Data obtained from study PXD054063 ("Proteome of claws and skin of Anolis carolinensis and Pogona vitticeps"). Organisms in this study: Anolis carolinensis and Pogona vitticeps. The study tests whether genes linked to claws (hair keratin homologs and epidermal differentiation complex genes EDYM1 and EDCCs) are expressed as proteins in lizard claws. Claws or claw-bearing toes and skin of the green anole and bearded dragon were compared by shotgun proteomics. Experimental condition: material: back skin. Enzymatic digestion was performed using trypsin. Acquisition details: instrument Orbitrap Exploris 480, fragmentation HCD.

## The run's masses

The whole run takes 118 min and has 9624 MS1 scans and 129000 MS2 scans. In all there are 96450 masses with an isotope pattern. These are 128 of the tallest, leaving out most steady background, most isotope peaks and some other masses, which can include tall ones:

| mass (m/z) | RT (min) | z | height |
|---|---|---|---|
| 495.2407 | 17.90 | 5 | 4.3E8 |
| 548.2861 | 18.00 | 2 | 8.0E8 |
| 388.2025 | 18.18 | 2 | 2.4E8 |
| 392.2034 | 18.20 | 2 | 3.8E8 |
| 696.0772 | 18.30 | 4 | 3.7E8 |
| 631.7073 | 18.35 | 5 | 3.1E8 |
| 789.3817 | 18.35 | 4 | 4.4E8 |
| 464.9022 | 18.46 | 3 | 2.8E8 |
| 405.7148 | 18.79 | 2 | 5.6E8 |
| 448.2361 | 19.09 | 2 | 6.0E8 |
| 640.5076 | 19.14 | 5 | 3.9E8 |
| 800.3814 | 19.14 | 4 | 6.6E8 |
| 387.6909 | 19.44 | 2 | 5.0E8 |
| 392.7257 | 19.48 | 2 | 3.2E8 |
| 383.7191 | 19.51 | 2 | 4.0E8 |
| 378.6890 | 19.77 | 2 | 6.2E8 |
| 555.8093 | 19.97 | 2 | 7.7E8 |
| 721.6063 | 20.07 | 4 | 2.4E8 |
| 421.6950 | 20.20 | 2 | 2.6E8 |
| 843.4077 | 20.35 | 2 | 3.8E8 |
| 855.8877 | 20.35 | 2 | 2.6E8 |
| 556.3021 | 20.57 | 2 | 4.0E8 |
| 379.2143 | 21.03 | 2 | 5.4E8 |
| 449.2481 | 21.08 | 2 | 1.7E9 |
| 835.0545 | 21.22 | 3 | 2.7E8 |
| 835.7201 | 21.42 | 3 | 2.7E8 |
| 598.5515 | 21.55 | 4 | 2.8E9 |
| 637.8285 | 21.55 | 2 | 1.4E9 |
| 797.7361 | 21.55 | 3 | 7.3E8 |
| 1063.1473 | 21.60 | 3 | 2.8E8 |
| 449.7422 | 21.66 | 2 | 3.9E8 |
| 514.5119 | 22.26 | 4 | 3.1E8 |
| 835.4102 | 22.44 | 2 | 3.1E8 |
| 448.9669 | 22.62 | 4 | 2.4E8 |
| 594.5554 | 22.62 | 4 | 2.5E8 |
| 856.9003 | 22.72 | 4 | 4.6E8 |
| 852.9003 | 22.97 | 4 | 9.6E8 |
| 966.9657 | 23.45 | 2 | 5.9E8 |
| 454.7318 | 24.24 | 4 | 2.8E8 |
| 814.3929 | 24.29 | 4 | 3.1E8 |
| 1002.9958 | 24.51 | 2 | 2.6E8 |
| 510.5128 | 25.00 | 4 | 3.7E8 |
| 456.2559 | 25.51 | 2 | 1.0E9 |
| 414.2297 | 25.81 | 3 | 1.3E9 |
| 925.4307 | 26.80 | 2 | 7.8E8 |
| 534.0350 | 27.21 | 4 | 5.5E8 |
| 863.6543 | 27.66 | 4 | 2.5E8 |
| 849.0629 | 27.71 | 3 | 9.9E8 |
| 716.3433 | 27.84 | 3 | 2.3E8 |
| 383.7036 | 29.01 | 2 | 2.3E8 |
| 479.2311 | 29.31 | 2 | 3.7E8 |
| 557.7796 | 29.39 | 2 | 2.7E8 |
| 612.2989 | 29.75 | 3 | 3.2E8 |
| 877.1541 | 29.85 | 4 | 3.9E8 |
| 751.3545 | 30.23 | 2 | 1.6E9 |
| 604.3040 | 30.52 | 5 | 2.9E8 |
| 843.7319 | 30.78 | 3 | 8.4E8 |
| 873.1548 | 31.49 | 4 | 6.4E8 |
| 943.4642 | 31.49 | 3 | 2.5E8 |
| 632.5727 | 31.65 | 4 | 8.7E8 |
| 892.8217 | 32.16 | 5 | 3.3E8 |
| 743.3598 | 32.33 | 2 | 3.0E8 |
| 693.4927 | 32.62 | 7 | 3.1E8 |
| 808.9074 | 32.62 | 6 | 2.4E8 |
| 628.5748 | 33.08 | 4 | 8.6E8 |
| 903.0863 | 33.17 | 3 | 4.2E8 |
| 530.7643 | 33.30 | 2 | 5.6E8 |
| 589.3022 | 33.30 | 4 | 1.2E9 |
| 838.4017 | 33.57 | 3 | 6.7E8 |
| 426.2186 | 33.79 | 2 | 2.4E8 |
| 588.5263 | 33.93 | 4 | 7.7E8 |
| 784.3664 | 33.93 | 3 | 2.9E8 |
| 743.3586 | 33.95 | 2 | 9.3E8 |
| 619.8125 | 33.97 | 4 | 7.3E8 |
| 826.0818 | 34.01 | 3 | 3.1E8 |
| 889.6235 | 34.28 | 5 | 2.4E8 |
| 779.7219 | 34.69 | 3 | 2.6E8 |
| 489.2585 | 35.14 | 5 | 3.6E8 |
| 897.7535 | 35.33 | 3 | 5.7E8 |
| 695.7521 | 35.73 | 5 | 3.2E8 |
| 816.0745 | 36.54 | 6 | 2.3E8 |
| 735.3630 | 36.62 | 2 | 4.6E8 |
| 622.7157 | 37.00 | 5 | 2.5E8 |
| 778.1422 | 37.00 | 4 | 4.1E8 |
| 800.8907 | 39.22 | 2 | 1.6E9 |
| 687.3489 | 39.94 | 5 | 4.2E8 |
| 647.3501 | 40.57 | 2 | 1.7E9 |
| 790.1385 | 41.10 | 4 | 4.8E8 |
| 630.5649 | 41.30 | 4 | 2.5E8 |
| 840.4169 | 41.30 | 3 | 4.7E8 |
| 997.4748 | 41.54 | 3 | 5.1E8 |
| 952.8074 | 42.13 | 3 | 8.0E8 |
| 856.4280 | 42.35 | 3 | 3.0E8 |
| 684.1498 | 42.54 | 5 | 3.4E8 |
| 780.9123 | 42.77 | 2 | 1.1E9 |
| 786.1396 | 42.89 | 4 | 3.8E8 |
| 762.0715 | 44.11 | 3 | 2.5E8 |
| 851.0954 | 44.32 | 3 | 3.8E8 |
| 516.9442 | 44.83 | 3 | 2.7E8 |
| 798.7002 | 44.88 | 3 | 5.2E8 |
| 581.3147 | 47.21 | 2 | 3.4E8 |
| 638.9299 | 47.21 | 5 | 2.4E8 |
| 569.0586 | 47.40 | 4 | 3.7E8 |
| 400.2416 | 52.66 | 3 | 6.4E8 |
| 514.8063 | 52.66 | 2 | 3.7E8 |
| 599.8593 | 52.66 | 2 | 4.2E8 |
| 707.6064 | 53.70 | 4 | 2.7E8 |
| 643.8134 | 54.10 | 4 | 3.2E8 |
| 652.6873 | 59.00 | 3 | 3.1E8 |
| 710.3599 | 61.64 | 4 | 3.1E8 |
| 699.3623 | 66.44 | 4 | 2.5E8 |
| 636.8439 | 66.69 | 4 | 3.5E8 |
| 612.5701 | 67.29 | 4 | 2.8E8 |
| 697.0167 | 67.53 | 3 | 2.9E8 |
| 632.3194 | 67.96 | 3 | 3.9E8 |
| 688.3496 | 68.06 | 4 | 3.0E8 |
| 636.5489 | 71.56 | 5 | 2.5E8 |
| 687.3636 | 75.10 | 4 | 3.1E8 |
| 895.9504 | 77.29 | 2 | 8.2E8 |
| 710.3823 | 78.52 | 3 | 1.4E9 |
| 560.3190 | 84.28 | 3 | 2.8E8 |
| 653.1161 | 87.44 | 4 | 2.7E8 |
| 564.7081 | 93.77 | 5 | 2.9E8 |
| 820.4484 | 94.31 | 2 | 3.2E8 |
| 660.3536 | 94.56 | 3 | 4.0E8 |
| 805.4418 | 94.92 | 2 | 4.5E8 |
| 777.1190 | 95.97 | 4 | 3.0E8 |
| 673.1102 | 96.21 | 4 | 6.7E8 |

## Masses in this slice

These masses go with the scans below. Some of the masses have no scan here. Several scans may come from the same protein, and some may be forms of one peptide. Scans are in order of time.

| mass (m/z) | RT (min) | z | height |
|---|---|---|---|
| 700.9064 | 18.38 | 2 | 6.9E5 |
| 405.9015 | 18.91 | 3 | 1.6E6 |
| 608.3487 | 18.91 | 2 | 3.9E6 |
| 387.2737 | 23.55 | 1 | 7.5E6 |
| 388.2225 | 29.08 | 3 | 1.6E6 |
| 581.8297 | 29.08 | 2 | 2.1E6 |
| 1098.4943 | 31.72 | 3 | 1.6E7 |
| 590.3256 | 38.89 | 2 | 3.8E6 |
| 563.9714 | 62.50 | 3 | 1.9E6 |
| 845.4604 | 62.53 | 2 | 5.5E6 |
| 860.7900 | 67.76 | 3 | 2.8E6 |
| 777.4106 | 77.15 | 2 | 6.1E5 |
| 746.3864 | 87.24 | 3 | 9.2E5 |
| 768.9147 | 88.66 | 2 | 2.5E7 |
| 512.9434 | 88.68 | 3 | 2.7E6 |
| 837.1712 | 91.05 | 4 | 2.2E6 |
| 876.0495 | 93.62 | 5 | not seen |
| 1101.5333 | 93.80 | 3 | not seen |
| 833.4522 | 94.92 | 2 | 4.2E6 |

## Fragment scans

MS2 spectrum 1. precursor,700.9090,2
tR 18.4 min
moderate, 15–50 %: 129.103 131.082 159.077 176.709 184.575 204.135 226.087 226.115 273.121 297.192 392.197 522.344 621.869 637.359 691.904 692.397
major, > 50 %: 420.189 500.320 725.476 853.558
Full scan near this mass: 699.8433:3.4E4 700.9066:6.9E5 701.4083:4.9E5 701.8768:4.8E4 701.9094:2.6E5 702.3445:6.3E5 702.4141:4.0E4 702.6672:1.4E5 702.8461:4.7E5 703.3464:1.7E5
Explained peaks: 204.14 = y2 | 500.32 = y5 | 725.48 = y7 | 853.56 = y8 | 621.87 = y11^2+ | 159.08 = b2 | 273.12 = b3 | 420.19 = b4 | 129.10 = y1-H2O | 131.08 = a2 | 392.20 = a4 | 691.90 = p-H2O^2+ | 692.40 = p-NH3^2+ | 297.19 = int(KPA) | 522.34 = int(PKPAK)
Leading candidate: SANFQKPKPAKGK (99%)

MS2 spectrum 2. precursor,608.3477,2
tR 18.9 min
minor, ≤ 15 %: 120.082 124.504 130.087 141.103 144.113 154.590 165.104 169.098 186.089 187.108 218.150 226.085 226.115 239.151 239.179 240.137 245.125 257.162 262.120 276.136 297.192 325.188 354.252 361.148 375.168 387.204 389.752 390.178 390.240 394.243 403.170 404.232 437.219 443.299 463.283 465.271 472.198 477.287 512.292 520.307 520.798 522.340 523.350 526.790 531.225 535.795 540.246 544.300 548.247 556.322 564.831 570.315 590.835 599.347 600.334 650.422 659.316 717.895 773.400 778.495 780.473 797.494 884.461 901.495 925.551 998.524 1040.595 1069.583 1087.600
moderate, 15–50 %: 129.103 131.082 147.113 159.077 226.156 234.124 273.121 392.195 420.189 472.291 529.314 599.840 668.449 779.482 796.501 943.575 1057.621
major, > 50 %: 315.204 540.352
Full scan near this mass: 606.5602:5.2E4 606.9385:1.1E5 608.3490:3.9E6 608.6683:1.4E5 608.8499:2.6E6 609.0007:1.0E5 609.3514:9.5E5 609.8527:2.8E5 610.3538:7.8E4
Against scan 1, this peptide measures about 185.12 Da lighter. The peaks in common include that scan's b2, b3 and b4. Shifted by that mass, divided by the ion's charge: that scan's y5 to 315.20 (y3 here), y7 to 540.35 (y5 here), y8 to 668.45 (y6 here), y11^2+ to 529.31 (y9^2+ here).
Explained peaks: 147.11 = y1 | 218.15 = y2 | 315.20 = y3 | 443.30 = y4 | 540.35 = y5 | 668.45 = y6 | 796.50 = y7 | 943.58 = y8 | 472.29 = y8^2+ | 1057.62 = y9 | 529.31 = y9^2+ | 564.83 = y10^2+ | 159.08 = b2 | 273.12 = b3 | 420.19 = b4 | 548.25 = b5 | 773.40 = b7 | 387.20 = b7^2+ | 901.50 = b8 | 1069.58 = b10 | 129.10 = y1-H2O | 130.09 = y1-NH3 | 297.19 = y3-H2O | 779.48 = y7-NH3 | 390.24 = y7-NH3^2+ | 1040.60 = y9-NH3 | 520.80 = y9-NH3^2+ | 556.32 = y10-NH3^2+ | 531.23 = b5-NH3 | 659.32 = b6-NH3 | 884.46 = b8-NH3 | 131.08 = a2 | 245.13 = a3 | 392.20 = a4 | 599.35 = p-H2O^2+ | 599.84 = p-NH3^2+ | 141.10 = int(PA-CO) | 169.10 = int(PA) | 186.09 = int(AN) | 226.16 = int(KP) | 234.12 = int(NF-CO) | 257.16 = int(QK) | 262.12 = int(NF) | 276.14 = int(FQ) | 354.25 = int(KPK) | 390.18 = int(NFQ) | 394.24 = int(PKPA) | 404.23 = int(FQK) | 120.08 = Imm-F
Leading candidate: SANFQKPKPAK (99%)

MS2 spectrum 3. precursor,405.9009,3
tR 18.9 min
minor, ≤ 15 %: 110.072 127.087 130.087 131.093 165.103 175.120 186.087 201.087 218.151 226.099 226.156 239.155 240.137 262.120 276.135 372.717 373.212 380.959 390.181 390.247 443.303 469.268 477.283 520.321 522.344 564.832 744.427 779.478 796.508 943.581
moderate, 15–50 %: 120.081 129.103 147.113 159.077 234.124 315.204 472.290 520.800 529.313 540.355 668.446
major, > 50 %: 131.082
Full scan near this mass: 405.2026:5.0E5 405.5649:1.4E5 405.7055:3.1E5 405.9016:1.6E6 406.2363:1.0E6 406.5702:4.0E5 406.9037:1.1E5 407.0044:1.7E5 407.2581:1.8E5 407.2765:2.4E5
Same neutral mass as scan 2, at another charge and at about the same time. Recurring here: that scan's y4, y5, y6, y7, y8, y8^2+, y9^2+ and y10^2+.
Explained peaks: 147.11 = y1 | 218.15 = y2 | 315.20 = y3 | 443.30 = y4 | 540.36 = y5 | 668.45 = y6 | 796.51 = y7 | 943.58 = y8 | 472.29 = y8^2+ | 529.31 = y9^2+ | 564.83 = y10^2+ | 159.08 = b2 | 129.10 = y1-H2O | 130.09 = y1-NH3 | 779.48 = y7-NH3 | 390.25 = y7-NH3^2+ | 520.80 = y9-NH3^2+ | 131.08 = a2 | 186.09 = int(AN) | 226.16 = int(KP) | 234.12 = int(NF-CO) | 262.12 = int(NF) | 276.14 = int(FQ) | 390.18 = int(NFQ) | 120.08 = Imm-F
Leading candidate: SANFQKPKPAK (99%)

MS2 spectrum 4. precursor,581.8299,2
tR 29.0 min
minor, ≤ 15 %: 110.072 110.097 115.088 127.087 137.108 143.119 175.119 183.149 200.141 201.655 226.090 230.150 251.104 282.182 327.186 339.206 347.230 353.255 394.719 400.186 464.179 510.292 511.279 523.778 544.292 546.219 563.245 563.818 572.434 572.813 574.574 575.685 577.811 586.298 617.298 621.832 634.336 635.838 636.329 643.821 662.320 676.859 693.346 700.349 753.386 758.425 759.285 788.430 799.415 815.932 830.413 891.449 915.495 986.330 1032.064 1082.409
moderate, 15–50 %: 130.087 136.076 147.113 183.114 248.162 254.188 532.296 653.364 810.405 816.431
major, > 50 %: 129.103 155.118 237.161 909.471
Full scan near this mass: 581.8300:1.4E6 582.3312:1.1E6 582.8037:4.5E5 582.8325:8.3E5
Explained peaks: 147.11 = y1 | 248.16 = y2 | 347.23 = y3 | 510.29 = y4 | 753.39 = y6 | 810.41 = y7 | 909.47 = y8 | 254.19 = b2 | 353.26 = b3 | 653.36 = b6 | 327.19 = b6^2+ | 816.43 = b7 | 915.50 = b8 | 129.10 = y1-H2O | 130.09 = y1-NH3 | 230.15 = y2-H2O | 891.45 = y8-H2O | 237.16 = b2-NH3 | 636.33 = b6-NH3 | 788.43 = a7 | 400.19 = int(VGNE) | 464.18 = int(GNEY) | 136.08 = Imm-Y
Leading candidate: [Delta:H(2)C(2)]-VKVGNEYVTK (85%)

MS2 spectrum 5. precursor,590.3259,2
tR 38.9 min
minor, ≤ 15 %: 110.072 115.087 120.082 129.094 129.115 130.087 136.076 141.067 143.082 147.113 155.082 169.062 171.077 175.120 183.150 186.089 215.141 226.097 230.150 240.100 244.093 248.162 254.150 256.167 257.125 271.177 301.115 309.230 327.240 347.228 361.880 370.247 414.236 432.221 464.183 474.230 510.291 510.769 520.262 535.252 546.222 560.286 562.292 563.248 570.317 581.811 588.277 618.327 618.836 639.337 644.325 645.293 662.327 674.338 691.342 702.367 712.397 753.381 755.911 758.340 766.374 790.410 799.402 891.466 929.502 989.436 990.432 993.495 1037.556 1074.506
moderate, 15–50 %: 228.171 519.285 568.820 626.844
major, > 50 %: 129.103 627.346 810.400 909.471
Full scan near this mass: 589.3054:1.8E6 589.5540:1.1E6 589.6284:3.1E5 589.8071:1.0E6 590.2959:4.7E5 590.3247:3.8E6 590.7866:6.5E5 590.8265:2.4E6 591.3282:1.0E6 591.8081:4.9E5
Compared with scan 4, the neutral mass is about 16.99 Da heavier. Recurring here: scan 4's y1, y2, y3, y4, y6, y7 and y8. Shifted by that mass: that scan's b2 to 271.18, b3 to 370.25.
Explained peaks: 147.11 = y1 | 248.16 = y2 | 347.23 = y3 | 510.29 = y4 | 639.34 = y5 | 753.38 = y6 | 810.40 = y7 | 909.47 = y8 | 1037.56 = y9 | 519.29 = y9^2+ | 143.08 = b1 | 271.18 = b2 | 370.25 = b3 | 129.10 = y1-H2O | 130.09 = y1-NH3 | 230.15 = y2-H2O | 891.47 = y8-H2O | 510.77 = y9-NH3^2+ | 254.15 = b2-NH3 | 115.09 = a1 | 581.81 = p-NH3^2+ | 301.12 = int(GNE) | 136.08 = Imm-Y
Leading candidate: [Carbamyl]-VKVGNEYVTK (85%)

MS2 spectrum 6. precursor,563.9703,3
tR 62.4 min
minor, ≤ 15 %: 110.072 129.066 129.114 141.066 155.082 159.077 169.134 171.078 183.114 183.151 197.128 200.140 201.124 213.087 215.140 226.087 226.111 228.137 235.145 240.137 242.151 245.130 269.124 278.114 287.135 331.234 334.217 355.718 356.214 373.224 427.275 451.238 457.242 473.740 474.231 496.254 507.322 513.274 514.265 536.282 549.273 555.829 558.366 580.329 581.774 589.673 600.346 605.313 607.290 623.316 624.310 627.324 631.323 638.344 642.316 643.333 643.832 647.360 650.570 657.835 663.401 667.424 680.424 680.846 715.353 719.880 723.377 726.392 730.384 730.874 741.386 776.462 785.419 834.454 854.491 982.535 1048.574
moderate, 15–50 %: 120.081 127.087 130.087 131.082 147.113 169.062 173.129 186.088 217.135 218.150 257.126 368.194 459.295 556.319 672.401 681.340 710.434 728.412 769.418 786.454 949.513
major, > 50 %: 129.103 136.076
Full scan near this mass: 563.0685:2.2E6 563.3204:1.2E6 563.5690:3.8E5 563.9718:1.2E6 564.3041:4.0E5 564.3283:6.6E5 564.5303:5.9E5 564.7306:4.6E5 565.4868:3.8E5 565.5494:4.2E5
Explained peaks: 147.11 = y1 | 218.15 = y2 | 331.23 = y3 | 459.30 = y5 | 558.37 = y6 | 672.40 = y7 | 786.45 = y8 | 949.51 = y9 | 1048.57 = y10 | 186.09 = b2 | 287.14 = b3 | 514.27 = b5 | 642.32 = b6 | 741.39 = b7 | 129.10 = y1-H2O | 130.09 = y1-NH3 | 200.14 = y2-H2O | 201.12 = y2-NH3 | 769.42 = y8-NH3 | 169.06 = b2-NH3 | 269.12 = b3-H2O | 368.19 = b4-H2O | 496.25 = b5-H2O | 624.31 = b6-H2O | 723.38 = b7-H2O | 228.14 = int(VGA) | 242.15 = int(GAL) | 457.24 = int(QTVQ) | 136.08 = Imm-Y
Leading candidate: GQTVQQVYNNVGALAK (99%)

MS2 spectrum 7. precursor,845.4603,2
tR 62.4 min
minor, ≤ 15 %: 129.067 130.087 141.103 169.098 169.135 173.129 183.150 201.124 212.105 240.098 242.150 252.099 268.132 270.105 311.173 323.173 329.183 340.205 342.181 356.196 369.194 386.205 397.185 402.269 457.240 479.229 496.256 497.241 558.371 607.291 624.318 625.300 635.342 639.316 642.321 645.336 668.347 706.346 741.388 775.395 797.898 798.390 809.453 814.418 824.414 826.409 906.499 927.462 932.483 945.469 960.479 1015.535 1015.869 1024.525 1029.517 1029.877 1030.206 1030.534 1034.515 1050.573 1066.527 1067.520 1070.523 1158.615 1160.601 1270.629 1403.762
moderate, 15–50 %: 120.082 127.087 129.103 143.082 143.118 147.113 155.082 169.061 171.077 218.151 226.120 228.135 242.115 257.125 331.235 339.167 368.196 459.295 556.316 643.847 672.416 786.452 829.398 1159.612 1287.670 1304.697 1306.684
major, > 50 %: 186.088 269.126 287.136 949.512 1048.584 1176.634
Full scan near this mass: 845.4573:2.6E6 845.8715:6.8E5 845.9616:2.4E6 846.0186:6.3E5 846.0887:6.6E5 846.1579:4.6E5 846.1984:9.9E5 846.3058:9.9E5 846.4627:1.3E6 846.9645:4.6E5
Same neutral mass as scan 6, at another charge and at about the same time. Recurring here: that scan's y2, y3, y5, y6, y7, y8, y9 and y10.
Explained peaks: 147.11 = y1 | 218.15 = y2 | 331.24 = y3 | 402.27 = y4 | 459.30 = y5 | 558.37 = y6 | 672.42 = y7 | 786.45 = y8 | 949.51 = y9 | 1048.58 = y10 | 1176.63 = y11 | 1304.70 = y12 | 1403.76 = y13 | 186.09 = b2 | 287.14 = b3 | 386.21 = b4 | 642.32 = b6 | 741.39 = b7 | 129.10 = y1-H2O | 130.09 = y1-NH3 | 201.12 = y2-NH3 | 932.48 = y9-NH3 | 1159.61 = y11-NH3 | 1287.67 = y12-NH3 | 169.06 = b2-NH3 | 269.13 = b3-H2O | 270.11 = b3-NH3 | 368.20 = b4-H2O | 496.26 = b5-H2O | 497.24 = b5-NH3 | 624.32 = b6-H2O | 625.30 = b6-NH3 | 1270.63 = b12-H2O | 129.07 = int(GA) | 228.14 = int(VQ) | 242.15 = int(GAL) | 257.13 = int(QQ) | 311.17 = int(QTV-H2O) | 329.18 = int(QTV) | 342.18 = int(NVGA) | 356.20 = int(VQQ) | 457.24 = int(QTVQ)
Leading candidate: GQTVQQVYNNVGALAK (90%)

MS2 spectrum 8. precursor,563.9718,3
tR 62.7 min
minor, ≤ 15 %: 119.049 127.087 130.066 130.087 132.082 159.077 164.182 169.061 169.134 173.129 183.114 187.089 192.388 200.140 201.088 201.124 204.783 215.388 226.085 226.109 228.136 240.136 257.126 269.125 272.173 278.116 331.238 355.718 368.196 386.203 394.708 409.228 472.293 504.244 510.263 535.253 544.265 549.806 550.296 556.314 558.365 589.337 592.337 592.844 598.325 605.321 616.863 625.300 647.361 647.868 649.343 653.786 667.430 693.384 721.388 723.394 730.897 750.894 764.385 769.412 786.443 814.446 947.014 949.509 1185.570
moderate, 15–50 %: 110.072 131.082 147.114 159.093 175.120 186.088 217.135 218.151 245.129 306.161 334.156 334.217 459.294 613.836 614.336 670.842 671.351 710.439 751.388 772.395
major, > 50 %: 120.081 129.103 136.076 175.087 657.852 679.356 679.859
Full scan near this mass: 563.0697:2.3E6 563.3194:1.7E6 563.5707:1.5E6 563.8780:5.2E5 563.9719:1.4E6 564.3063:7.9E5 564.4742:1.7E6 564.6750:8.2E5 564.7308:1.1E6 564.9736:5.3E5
The same precursor as scan 6 and at about the same time. Shared peaks include scan 6's b2, y1, y2, y3, y5, y6, y8 and y9.
Explained peaks: 147.11 = y1 | 218.15 = y2 | 331.24 = y3 | 459.29 = y5 | 558.37 = y6 | 786.44 = y8 | 949.51 = y9 | 186.09 = b2 | 386.20 = b4 | 129.10 = y1-H2O | 130.09 = y1-NH3 | 200.14 = y2-H2O | 201.12 = y2-NH3 | 769.41 = y8-NH3 | 169.06 = b2-NH3 | 269.13 = b3-H2O | 368.20 = b4-H2O | 625.30 = b6-NH3 | 723.39 = b7-H2O | 136.08 = Imm-Y
Leading candidate: GQTVQQVYNNVGALAK (99%)

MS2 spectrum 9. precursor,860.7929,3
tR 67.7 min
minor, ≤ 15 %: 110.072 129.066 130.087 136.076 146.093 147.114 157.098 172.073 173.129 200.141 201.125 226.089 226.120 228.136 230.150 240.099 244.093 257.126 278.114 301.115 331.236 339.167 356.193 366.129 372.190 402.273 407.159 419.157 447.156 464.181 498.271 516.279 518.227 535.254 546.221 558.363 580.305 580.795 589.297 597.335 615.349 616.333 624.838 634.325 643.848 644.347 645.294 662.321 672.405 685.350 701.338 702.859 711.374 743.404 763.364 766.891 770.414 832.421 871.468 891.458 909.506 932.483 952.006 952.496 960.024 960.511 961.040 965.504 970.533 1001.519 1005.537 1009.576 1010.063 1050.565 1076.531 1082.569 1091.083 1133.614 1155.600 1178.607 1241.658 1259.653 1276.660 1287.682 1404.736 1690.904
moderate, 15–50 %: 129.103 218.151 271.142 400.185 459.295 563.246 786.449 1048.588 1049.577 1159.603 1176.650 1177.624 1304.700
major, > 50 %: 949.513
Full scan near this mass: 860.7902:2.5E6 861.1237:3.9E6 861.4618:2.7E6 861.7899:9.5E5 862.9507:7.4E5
Compared with scan 7, this peptide measures about 890.45 Da heavier. Shared peaks include that scan's y5, y6, y7, y8, y9, y10, y11 and y12. Shifted by that mass: that scan's b2 to 1076.53 (b10 here), b4 to 1276.66 (b12 here).
Explained peaks: 147.11 = y1 | 218.15 = y2 | 331.24 = y3 | 402.27 = y4 | 459.30 = y5 | 230.15 = y5^2+ | 558.36 = y6 | 672.41 = y7 | 786.45 = y8 | 949.51 = y9 | 1048.59 = y10 | 1176.65 = y11 | 1304.70 = y12 | 909.51 = y17^2+ | 960.02 = y18^2+ | 1091.08 = y20^2+ | 1155.60 = y21^2+ | 157.10 = b2 | 271.14 = b3 | 400.19 = b4 | 563.25 = b5 | 662.32 = b6 | 763.36 = b7 | 891.46 = b8 | 1076.53 = b10 | 589.30 = b11^2+ | 1276.66 = b12 | 1404.74 = b13 | 702.86 = b13^2+ | 766.89 = b14^2+ | 130.09 = y1-NH3 | 200.14 = y2-H2O | 201.13 = y2-NH3 | 932.48 = y9-NH3 | 516.28 = y10-NH3^2+ | 1159.60 = y11-NH3 | 580.31 = y11-NH3^2+ | 1287.68 = y12-NH3 | 644.35 = y12-NH3^2+ | 1082.57 = y20-NH3^2+ | 546.22 = b5-NH3 | 645.29 = b6-NH3 | 129.10 = a2 | 372.19 = a4 | 535.25 = a5 | 634.33 = a6 | 129.07 = int(GA) | 172.07 = int(GN) | 228.14 = int(VQ) | 244.09 = int(NE) | 257.13 = int(QQ) | 278.11 = int(YN) | 301.12 = int(GNE) | 356.19 = int(VQQ) | 407.16 = int(NEY) | 464.18 = int(GNEY) | 136.08 = Imm-Y
Leading candidate: VGNEYVTKGQTVQQVYNNVGALAK (99%)

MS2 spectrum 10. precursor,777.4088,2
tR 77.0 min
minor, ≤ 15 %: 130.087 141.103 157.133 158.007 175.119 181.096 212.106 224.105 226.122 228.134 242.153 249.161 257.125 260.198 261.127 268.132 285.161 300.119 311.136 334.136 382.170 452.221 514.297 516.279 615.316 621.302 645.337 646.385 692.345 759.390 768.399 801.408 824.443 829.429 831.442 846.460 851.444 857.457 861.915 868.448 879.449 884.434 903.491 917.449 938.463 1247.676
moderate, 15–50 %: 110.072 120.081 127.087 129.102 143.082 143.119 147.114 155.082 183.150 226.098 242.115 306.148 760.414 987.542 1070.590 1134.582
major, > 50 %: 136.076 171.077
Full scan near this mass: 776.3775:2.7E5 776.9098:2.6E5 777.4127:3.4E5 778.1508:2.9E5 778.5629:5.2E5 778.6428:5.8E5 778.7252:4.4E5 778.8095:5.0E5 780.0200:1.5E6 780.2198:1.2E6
Explained peaks: 147.11 = y1 | 260.20 = y2 | 646.39 = y6 | 760.41 = y7 | 987.54 = y9 | 1134.58 = y10 | 1247.68 = y11 | 143.08 = b2 | 306.15 = b3 | 129.10 = y1-H2O | 130.09 = y1-NH3 | 1070.59 = y10-CH4SO | 768.40 = p-NH3^2+ | 136.08 = Imm-Y
Leading candidate: AAYLM[Oxidation]NLNSADLLK at M+1 (99%)

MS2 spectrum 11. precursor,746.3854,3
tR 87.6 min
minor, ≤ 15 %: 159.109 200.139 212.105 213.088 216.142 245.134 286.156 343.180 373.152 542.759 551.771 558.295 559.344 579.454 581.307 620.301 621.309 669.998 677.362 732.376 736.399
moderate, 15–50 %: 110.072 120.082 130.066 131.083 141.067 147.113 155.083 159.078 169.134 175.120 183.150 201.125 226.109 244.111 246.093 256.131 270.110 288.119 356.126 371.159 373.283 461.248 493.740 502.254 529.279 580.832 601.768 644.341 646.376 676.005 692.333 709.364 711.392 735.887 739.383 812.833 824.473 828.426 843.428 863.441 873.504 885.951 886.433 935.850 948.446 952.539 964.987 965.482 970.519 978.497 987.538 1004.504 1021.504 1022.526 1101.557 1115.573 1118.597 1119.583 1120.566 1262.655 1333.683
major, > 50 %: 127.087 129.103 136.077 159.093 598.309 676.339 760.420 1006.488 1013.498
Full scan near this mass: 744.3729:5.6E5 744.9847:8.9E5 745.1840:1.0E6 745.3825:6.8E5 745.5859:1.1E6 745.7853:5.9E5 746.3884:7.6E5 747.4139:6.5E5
Explained peaks: 147.11 = y1 | 373.28 = y3 | 559.34 = y5 | 646.38 = y6 | 760.42 = y7 | 873.50 = y8 | 987.54 = y9 | 1118.60 = y10 | 159.08 = b2 | 288.12 = b3 | 843.43 = b9 | 1006.49 = b10 | 1119.58 = b11 | 739.38 = b14^2+ | 129.10 = y1-H2O | 970.52 = y9-NH3 | 141.07 = b2-H2O | 270.11 = b3-H2O | 1101.56 = b11-H2O | 551.77 = b11-NH3^2+ | 131.08 = a2 | 978.50 = a10 | 136.08 = Imm-Y
Leading candidate: GTEVADKAAYLMNLNSADLLK (90%)

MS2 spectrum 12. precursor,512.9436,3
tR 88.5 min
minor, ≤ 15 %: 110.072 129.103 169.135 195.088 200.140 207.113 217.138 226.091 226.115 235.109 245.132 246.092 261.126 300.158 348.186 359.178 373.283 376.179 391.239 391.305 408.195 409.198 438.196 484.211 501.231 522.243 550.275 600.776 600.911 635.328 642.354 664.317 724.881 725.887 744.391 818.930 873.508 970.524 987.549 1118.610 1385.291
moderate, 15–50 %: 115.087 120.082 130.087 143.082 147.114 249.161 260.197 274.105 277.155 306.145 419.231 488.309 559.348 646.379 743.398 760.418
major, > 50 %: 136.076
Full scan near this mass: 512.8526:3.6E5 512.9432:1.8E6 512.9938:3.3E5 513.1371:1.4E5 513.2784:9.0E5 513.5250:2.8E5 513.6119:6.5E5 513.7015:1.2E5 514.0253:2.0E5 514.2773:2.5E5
Compared with scan 11, the neutral mass is about 700.33 Da lighter. Recurring here: that scan's y1, y3, y5, y6, y7, y8 and y9.
Explained peaks: 147.11 = y1 | 260.20 = y2 | 373.28 = y3 | 488.31 = y4 | 559.35 = y5 | 646.38 = y6 | 760.42 = y7 | 873.51 = y8 | 987.55 = y9 | 143.08 = b2 | 306.15 = b3 | 419.23 = b4 | 550.28 = b5 | 664.32 = b6 | 129.10 = y1-H2O | 130.09 = y1-NH3 | 743.40 = y7-NH3 | 970.52 = y9-NH3 | 724.88 = y13-NH3^2+ | 115.09 = a2 | 207.11 = int(AY-CO) | 217.14 = int(LM-CO) | 235.11 = int(AY) | 245.13 = int(LM) | 246.09 = int(MN) | 249.16 = int(YL-CO) | 274.11 = int(SAD) | 277.16 = int(YL) | 300.16 = int(ADL) | 359.18 = int(LMN) | 408.20 = int(YLM) | 522.24 = int(YLMN) | 136.08 = Imm-Y
Leading candidate: AAYLMNLNSADLLK (99%)

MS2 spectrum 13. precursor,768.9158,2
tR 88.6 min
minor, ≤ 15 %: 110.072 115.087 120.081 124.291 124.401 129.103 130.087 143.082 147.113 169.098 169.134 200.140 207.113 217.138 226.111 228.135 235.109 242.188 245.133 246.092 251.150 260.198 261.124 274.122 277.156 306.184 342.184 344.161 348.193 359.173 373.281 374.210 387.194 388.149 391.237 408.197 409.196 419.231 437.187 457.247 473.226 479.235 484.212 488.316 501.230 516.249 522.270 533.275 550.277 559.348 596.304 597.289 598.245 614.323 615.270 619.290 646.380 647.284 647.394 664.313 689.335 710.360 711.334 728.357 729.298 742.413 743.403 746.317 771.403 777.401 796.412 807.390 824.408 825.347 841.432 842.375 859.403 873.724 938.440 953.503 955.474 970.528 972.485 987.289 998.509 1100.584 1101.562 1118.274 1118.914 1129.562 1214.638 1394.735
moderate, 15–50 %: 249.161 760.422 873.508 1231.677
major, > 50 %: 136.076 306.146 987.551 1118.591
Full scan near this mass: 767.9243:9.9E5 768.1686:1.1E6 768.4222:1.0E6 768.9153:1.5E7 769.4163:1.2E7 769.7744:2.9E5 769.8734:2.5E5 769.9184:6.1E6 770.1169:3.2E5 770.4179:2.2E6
The same neutral mass as scan 12, in a different charge state and at about the same time. Shared peaks include scan 12's y1, y2, y3, y5, y6, y7, y8 and y9.
Explained peaks: 147.11 = y1 | 260.20 = y2 | 373.28 = y3 | 559.35 = y5 | 646.38 = y6 | 760.42 = y7 | 873.51 = y8 | 987.55 = y9 | 1118.59 = y10 | 1231.68 = y11 | 1394.74 = y12 | 143.08 = b2 | 306.15 = b3 | 419.23 = b4 | 550.28 = b5 | 664.31 = b6 | 777.40 = b7 | 129.10 = y1-H2O | 130.09 = y1-NH3 | 242.19 = y2-H2O | 742.41 = y7-H2O | 743.40 = y7-NH3 | 970.53 = y9-NH3 | 1100.58 = y10-H2O | 1101.56 = y10-NH3 | 647.28 = b6-NH3 | 115.09 = a2 | 391.24 = a4 | 200.14 = int(NL-CO) | 207.11 = int(AY-CO) | 217.14 = int(LM-CO) | 228.14 = int(NL) | 235.11 = int(AY) | 245.13 = int(LM) | 246.09 = int(MN) | 249.16 = int(YL-CO) | 277.16 = int(YL) | 348.19 = int(AYL) | 359.17 = int(LMN) | 388.15 = int(NSAD) | 408.20 = int(YLM) | 479.24 = int(AYLM) | 136.08 = Imm-Y
Leading candidate: AAYLMNLNSADLLK (99%)

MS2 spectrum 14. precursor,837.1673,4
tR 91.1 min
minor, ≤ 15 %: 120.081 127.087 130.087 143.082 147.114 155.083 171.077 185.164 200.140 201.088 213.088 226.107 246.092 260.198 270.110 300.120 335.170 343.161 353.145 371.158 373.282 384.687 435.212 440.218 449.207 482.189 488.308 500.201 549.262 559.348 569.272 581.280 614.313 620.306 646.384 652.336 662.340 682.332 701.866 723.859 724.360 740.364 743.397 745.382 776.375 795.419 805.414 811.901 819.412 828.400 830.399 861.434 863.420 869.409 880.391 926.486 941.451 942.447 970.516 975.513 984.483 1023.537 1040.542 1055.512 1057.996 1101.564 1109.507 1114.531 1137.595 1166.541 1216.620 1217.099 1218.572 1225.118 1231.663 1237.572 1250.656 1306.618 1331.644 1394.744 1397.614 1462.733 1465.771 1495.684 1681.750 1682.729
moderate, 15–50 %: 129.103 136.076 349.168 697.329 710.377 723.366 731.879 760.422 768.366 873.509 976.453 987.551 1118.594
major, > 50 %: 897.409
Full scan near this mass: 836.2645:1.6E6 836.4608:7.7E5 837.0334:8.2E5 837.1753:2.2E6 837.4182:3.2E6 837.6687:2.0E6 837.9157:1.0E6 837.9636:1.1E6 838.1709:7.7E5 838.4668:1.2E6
Against scan 11, the neutral mass is about 1108.51 Da heavier. Shared peaks include scan 11's y1, y3, y5, y6, y7, y8, y9 and y10.
Explained peaks: 147.11 = y1 | 260.20 = y2 | 373.28 = y3 | 488.31 = y4 | 559.35 = y5 | 646.38 = y6 | 760.42 = y7 | 873.51 = y8 | 987.55 = y9 | 1118.59 = y10 | 1231.66 = y11 | 1394.74 = y12 | 1465.77 = y13 | 975.51 = y18^2+ | 1225.12 = y23^2+ | 155.08 = b1 | 569.27 = b4 | 697.33 = b5 | 349.17 = b5^2+ | 768.37 = b6 | 384.69 = b6^2+ | 897.41 = b7 | 449.21 = b7^2+ | 1109.51 = b9 | 1495.68 = b13 | 1681.75 = b15 | 976.45 = b18^2+ | 1058.00 = b19^2+ | 1114.53 = b20^2+ | 129.10 = y1-H2O | 130.09 = y1-NH3 | 743.40 = y7-NH3 | 970.52 = y9-NH3 | 1101.56 = y10-NH3 | 1216.62 = y23-NH3^2+ | 880.39 = b7-NH3 | 127.09 = a1 | 869.41 = a7 | 143.08 = int(AA) | 200.14 = int(KA) | 201.09 = int(AE) | 213.09 = int(PD) | 246.09 = int(MN) | 270.11 = int(PDG) | 371.16 = int(PDGT) | 500.20 = int(PDGTE) | 136.08 = Imm-Y
Leading candidate: [Delta:H(2)C(2)]-QREEQAEPDGTEVADKAAYLMNLNSADLLK (90%)

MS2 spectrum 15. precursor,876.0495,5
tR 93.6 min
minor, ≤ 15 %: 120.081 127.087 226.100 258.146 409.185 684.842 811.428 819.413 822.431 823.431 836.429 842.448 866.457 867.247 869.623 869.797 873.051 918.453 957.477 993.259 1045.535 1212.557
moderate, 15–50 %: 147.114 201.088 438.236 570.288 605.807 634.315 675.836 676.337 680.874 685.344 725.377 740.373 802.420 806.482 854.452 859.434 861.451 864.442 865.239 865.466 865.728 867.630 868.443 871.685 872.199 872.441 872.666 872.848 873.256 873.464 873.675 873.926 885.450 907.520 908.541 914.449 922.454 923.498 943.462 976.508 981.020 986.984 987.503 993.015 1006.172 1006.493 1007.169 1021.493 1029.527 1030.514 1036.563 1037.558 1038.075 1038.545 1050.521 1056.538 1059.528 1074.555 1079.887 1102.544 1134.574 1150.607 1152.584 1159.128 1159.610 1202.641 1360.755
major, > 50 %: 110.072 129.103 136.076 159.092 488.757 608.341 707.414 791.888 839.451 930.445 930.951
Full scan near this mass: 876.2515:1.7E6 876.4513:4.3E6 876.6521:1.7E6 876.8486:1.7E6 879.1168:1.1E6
Explained peaks: 147.11 = y1 | 438.24 = y3 | 608.34 = y5 | 707.41 = y6 | 806.48 = y7 | 907.52 = y8 | 1036.56 = y9 | 1150.61 = y10 | 1360.76 = y12 | 680.87 = y12^2+ | 923.50 = y16^2+ | 981.02 = y17^2+ | 1037.56 = y18^2+ | 1159.13 = y20^2+ | 1202.64 = y21^2+ | 1079.89 = y29^3+ | 201.09 = b2 | 409.19 = b4 | 740.37 = b7 | 839.45 = b8 | 976.51 = b9 | 488.76 = b9^2+ | 570.29 = b10^2+ | 605.81 = b11^2+ | 634.32 = b12^2+ | 684.84 = b13^2+ | 791.89 = b15^2+ | 930.45 = b17^2+ | 986.98 = b18^2+ | 1030.51 = b19^2+ | 1006.17 = b27^3+ | 129.10 = y1-H2O | 258.15 = y2-NH3 | 675.84 = b13-H2O^2+ | 725.38 = b14-H2O^2+ | 1021.49 = b19-H2O^2+ | 872.44 = p-H2O^5+ | 110.07 = Imm-H | 120.08 = Imm-F | 136.08 = Imm-Y | 159.09 = Imm-W | 676.34 = b13-H2O^2+ isotope | 685.34 = b13^2+ isotope | 930.95 = b17^2+ isotope
Leading candidate: AEAHFALVHYAGTVDYNISGWLDKNKDPLNETVVGLYQK (99%)

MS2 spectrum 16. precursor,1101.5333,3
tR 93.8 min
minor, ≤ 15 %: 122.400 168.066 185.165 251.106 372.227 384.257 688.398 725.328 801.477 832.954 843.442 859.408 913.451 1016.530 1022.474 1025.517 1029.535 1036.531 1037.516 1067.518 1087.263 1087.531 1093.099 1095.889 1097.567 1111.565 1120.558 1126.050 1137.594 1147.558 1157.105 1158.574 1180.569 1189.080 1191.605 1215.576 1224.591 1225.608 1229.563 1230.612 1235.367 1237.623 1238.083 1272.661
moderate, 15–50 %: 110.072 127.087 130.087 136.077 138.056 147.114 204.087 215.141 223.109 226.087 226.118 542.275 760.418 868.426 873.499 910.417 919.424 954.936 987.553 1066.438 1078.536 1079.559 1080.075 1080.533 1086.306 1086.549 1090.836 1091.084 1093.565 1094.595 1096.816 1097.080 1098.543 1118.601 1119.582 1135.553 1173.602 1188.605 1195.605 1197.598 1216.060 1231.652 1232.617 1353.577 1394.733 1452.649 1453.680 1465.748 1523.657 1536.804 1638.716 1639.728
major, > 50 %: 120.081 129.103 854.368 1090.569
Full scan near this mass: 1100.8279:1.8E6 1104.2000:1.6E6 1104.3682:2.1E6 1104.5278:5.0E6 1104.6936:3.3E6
Compared with scan 14, the neutral mass is about 43.06 Da lighter. Recurring here: that scan's y1, y7, y8, y9, y10, y11, y12 and y13. Moved by the same mass, divided by the ion's charge: scan 14's b9 to 1066.44, b13 to 1452.65, b15 to 1638.72, b18^2+ to 954.94.
Explained peaks: 147.11 = y1 | 760.42 = y7 | 873.50 = y8 | 987.55 = y9 | 1118.60 = y10 | 1231.65 = y11 | 1394.73 = y12 | 1465.75 = y13 | 1536.80 = y14 | 832.95 = y15^2+ | 1090.57 = y20^2+ | 1453.68 = y27^2+ | 725.33 = b6 | 854.37 = b7 | 1066.44 = b9 | 1353.58 = b12 | 1452.65 = b13 | 1523.66 = b14 | 1638.72 = b15 | 919.42 = b17^2+ | 954.94 = b18^2+ | 129.10 = y1-H2O | 130.09 = y1-NH3 | 910.42 = b17-H2O^2+ | 136.08 = Imm-Y | 1639.73 = b15 isotope
Leading candidate: [Gln->pyro-Glu]-QREEQAEPDGTEVADKAAYLMNLNSADLLK (99%)

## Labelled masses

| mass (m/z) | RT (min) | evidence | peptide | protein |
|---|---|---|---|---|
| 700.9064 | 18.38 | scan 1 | SANFQKPKPAKGK | Myosin-4-like (A0ABM5FMB9) |
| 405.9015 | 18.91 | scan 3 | SANFQKPKPAK | Myosin-4-like (A0ABM5FMB9) |
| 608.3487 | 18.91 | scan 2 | SANFQKPKPAK | Myosin-4-like (A0ABM5FMB9) |
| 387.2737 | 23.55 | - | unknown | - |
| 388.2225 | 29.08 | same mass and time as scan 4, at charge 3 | [Delta:H(2)C(2)]-VKVGNEYVTK | Myosin-4-like (A0ABM5FMB9) |
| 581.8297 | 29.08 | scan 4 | [Delta:H(2)C(2)]-VKVGNEYVTK | Myosin-4-like (A0ABM5FMB9) |
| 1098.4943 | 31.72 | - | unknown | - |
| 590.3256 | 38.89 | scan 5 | [Carbamyl]-VKVGNEYVTK | Myosin-4-like (A0ABM5FMB9) |
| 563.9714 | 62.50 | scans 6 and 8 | GQTVQQVYNNVGALAK | Myosin-4-like (A0ABM5FMB9) |
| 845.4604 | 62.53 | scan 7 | GQTVQQVYNNVGALAK | Myosin-4-like (A0ABM5FMB9) |
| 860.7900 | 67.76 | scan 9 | VGNEYVTKGQTVQQVYNNVGALAK | Myosin-4-like (A0ABM5FMB9) |
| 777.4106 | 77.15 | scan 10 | AAYLM[Oxidation]NLNSADLLK at M+1 | Myosin-4-like (A0ABM5FMB9) |
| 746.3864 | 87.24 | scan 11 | GTEVADKAAYLMNLNSADLLK | Myosin-4-like (A0ABM5FMB9) |
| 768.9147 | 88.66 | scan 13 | AAYLMNLNSADLLK | Myosin-4-like (A0ABM5FMB9) |
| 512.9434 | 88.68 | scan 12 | AAYLMNLNSADLLK | Myosin-4-like (A0ABM5FMB9) |
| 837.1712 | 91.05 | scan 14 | [Delta:H(2)C(2)]-QREEQAEPDGTEVADKAAYLMNLNSADLLK | Myosin-4-like (A0ABM5FMB9) |
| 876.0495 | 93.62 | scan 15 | AEAHFALVHYAGTVDYNISGWLDKNKDPLNETVVGLYQK | Myosin-4-like (A0ABM5FMB9) |
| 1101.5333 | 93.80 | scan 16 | [Gln->pyro-Glu]-QREEQAEPDGTEVADKAAYLMNLNSADLLK | Myosin-4-like (A0ABM5FMB9) |
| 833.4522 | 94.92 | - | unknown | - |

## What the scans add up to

- Scans 1, 2, 3, 4, 5, 6, 7, 8, 9, 10, 11, 12, 13, 14, 15 and 16: 9 peptides of Myosin-4-like (LOC110075058, A0ABM5FMB9). These scans cover residues 372-401, 408-433 and 564-615 of its 1936 residues.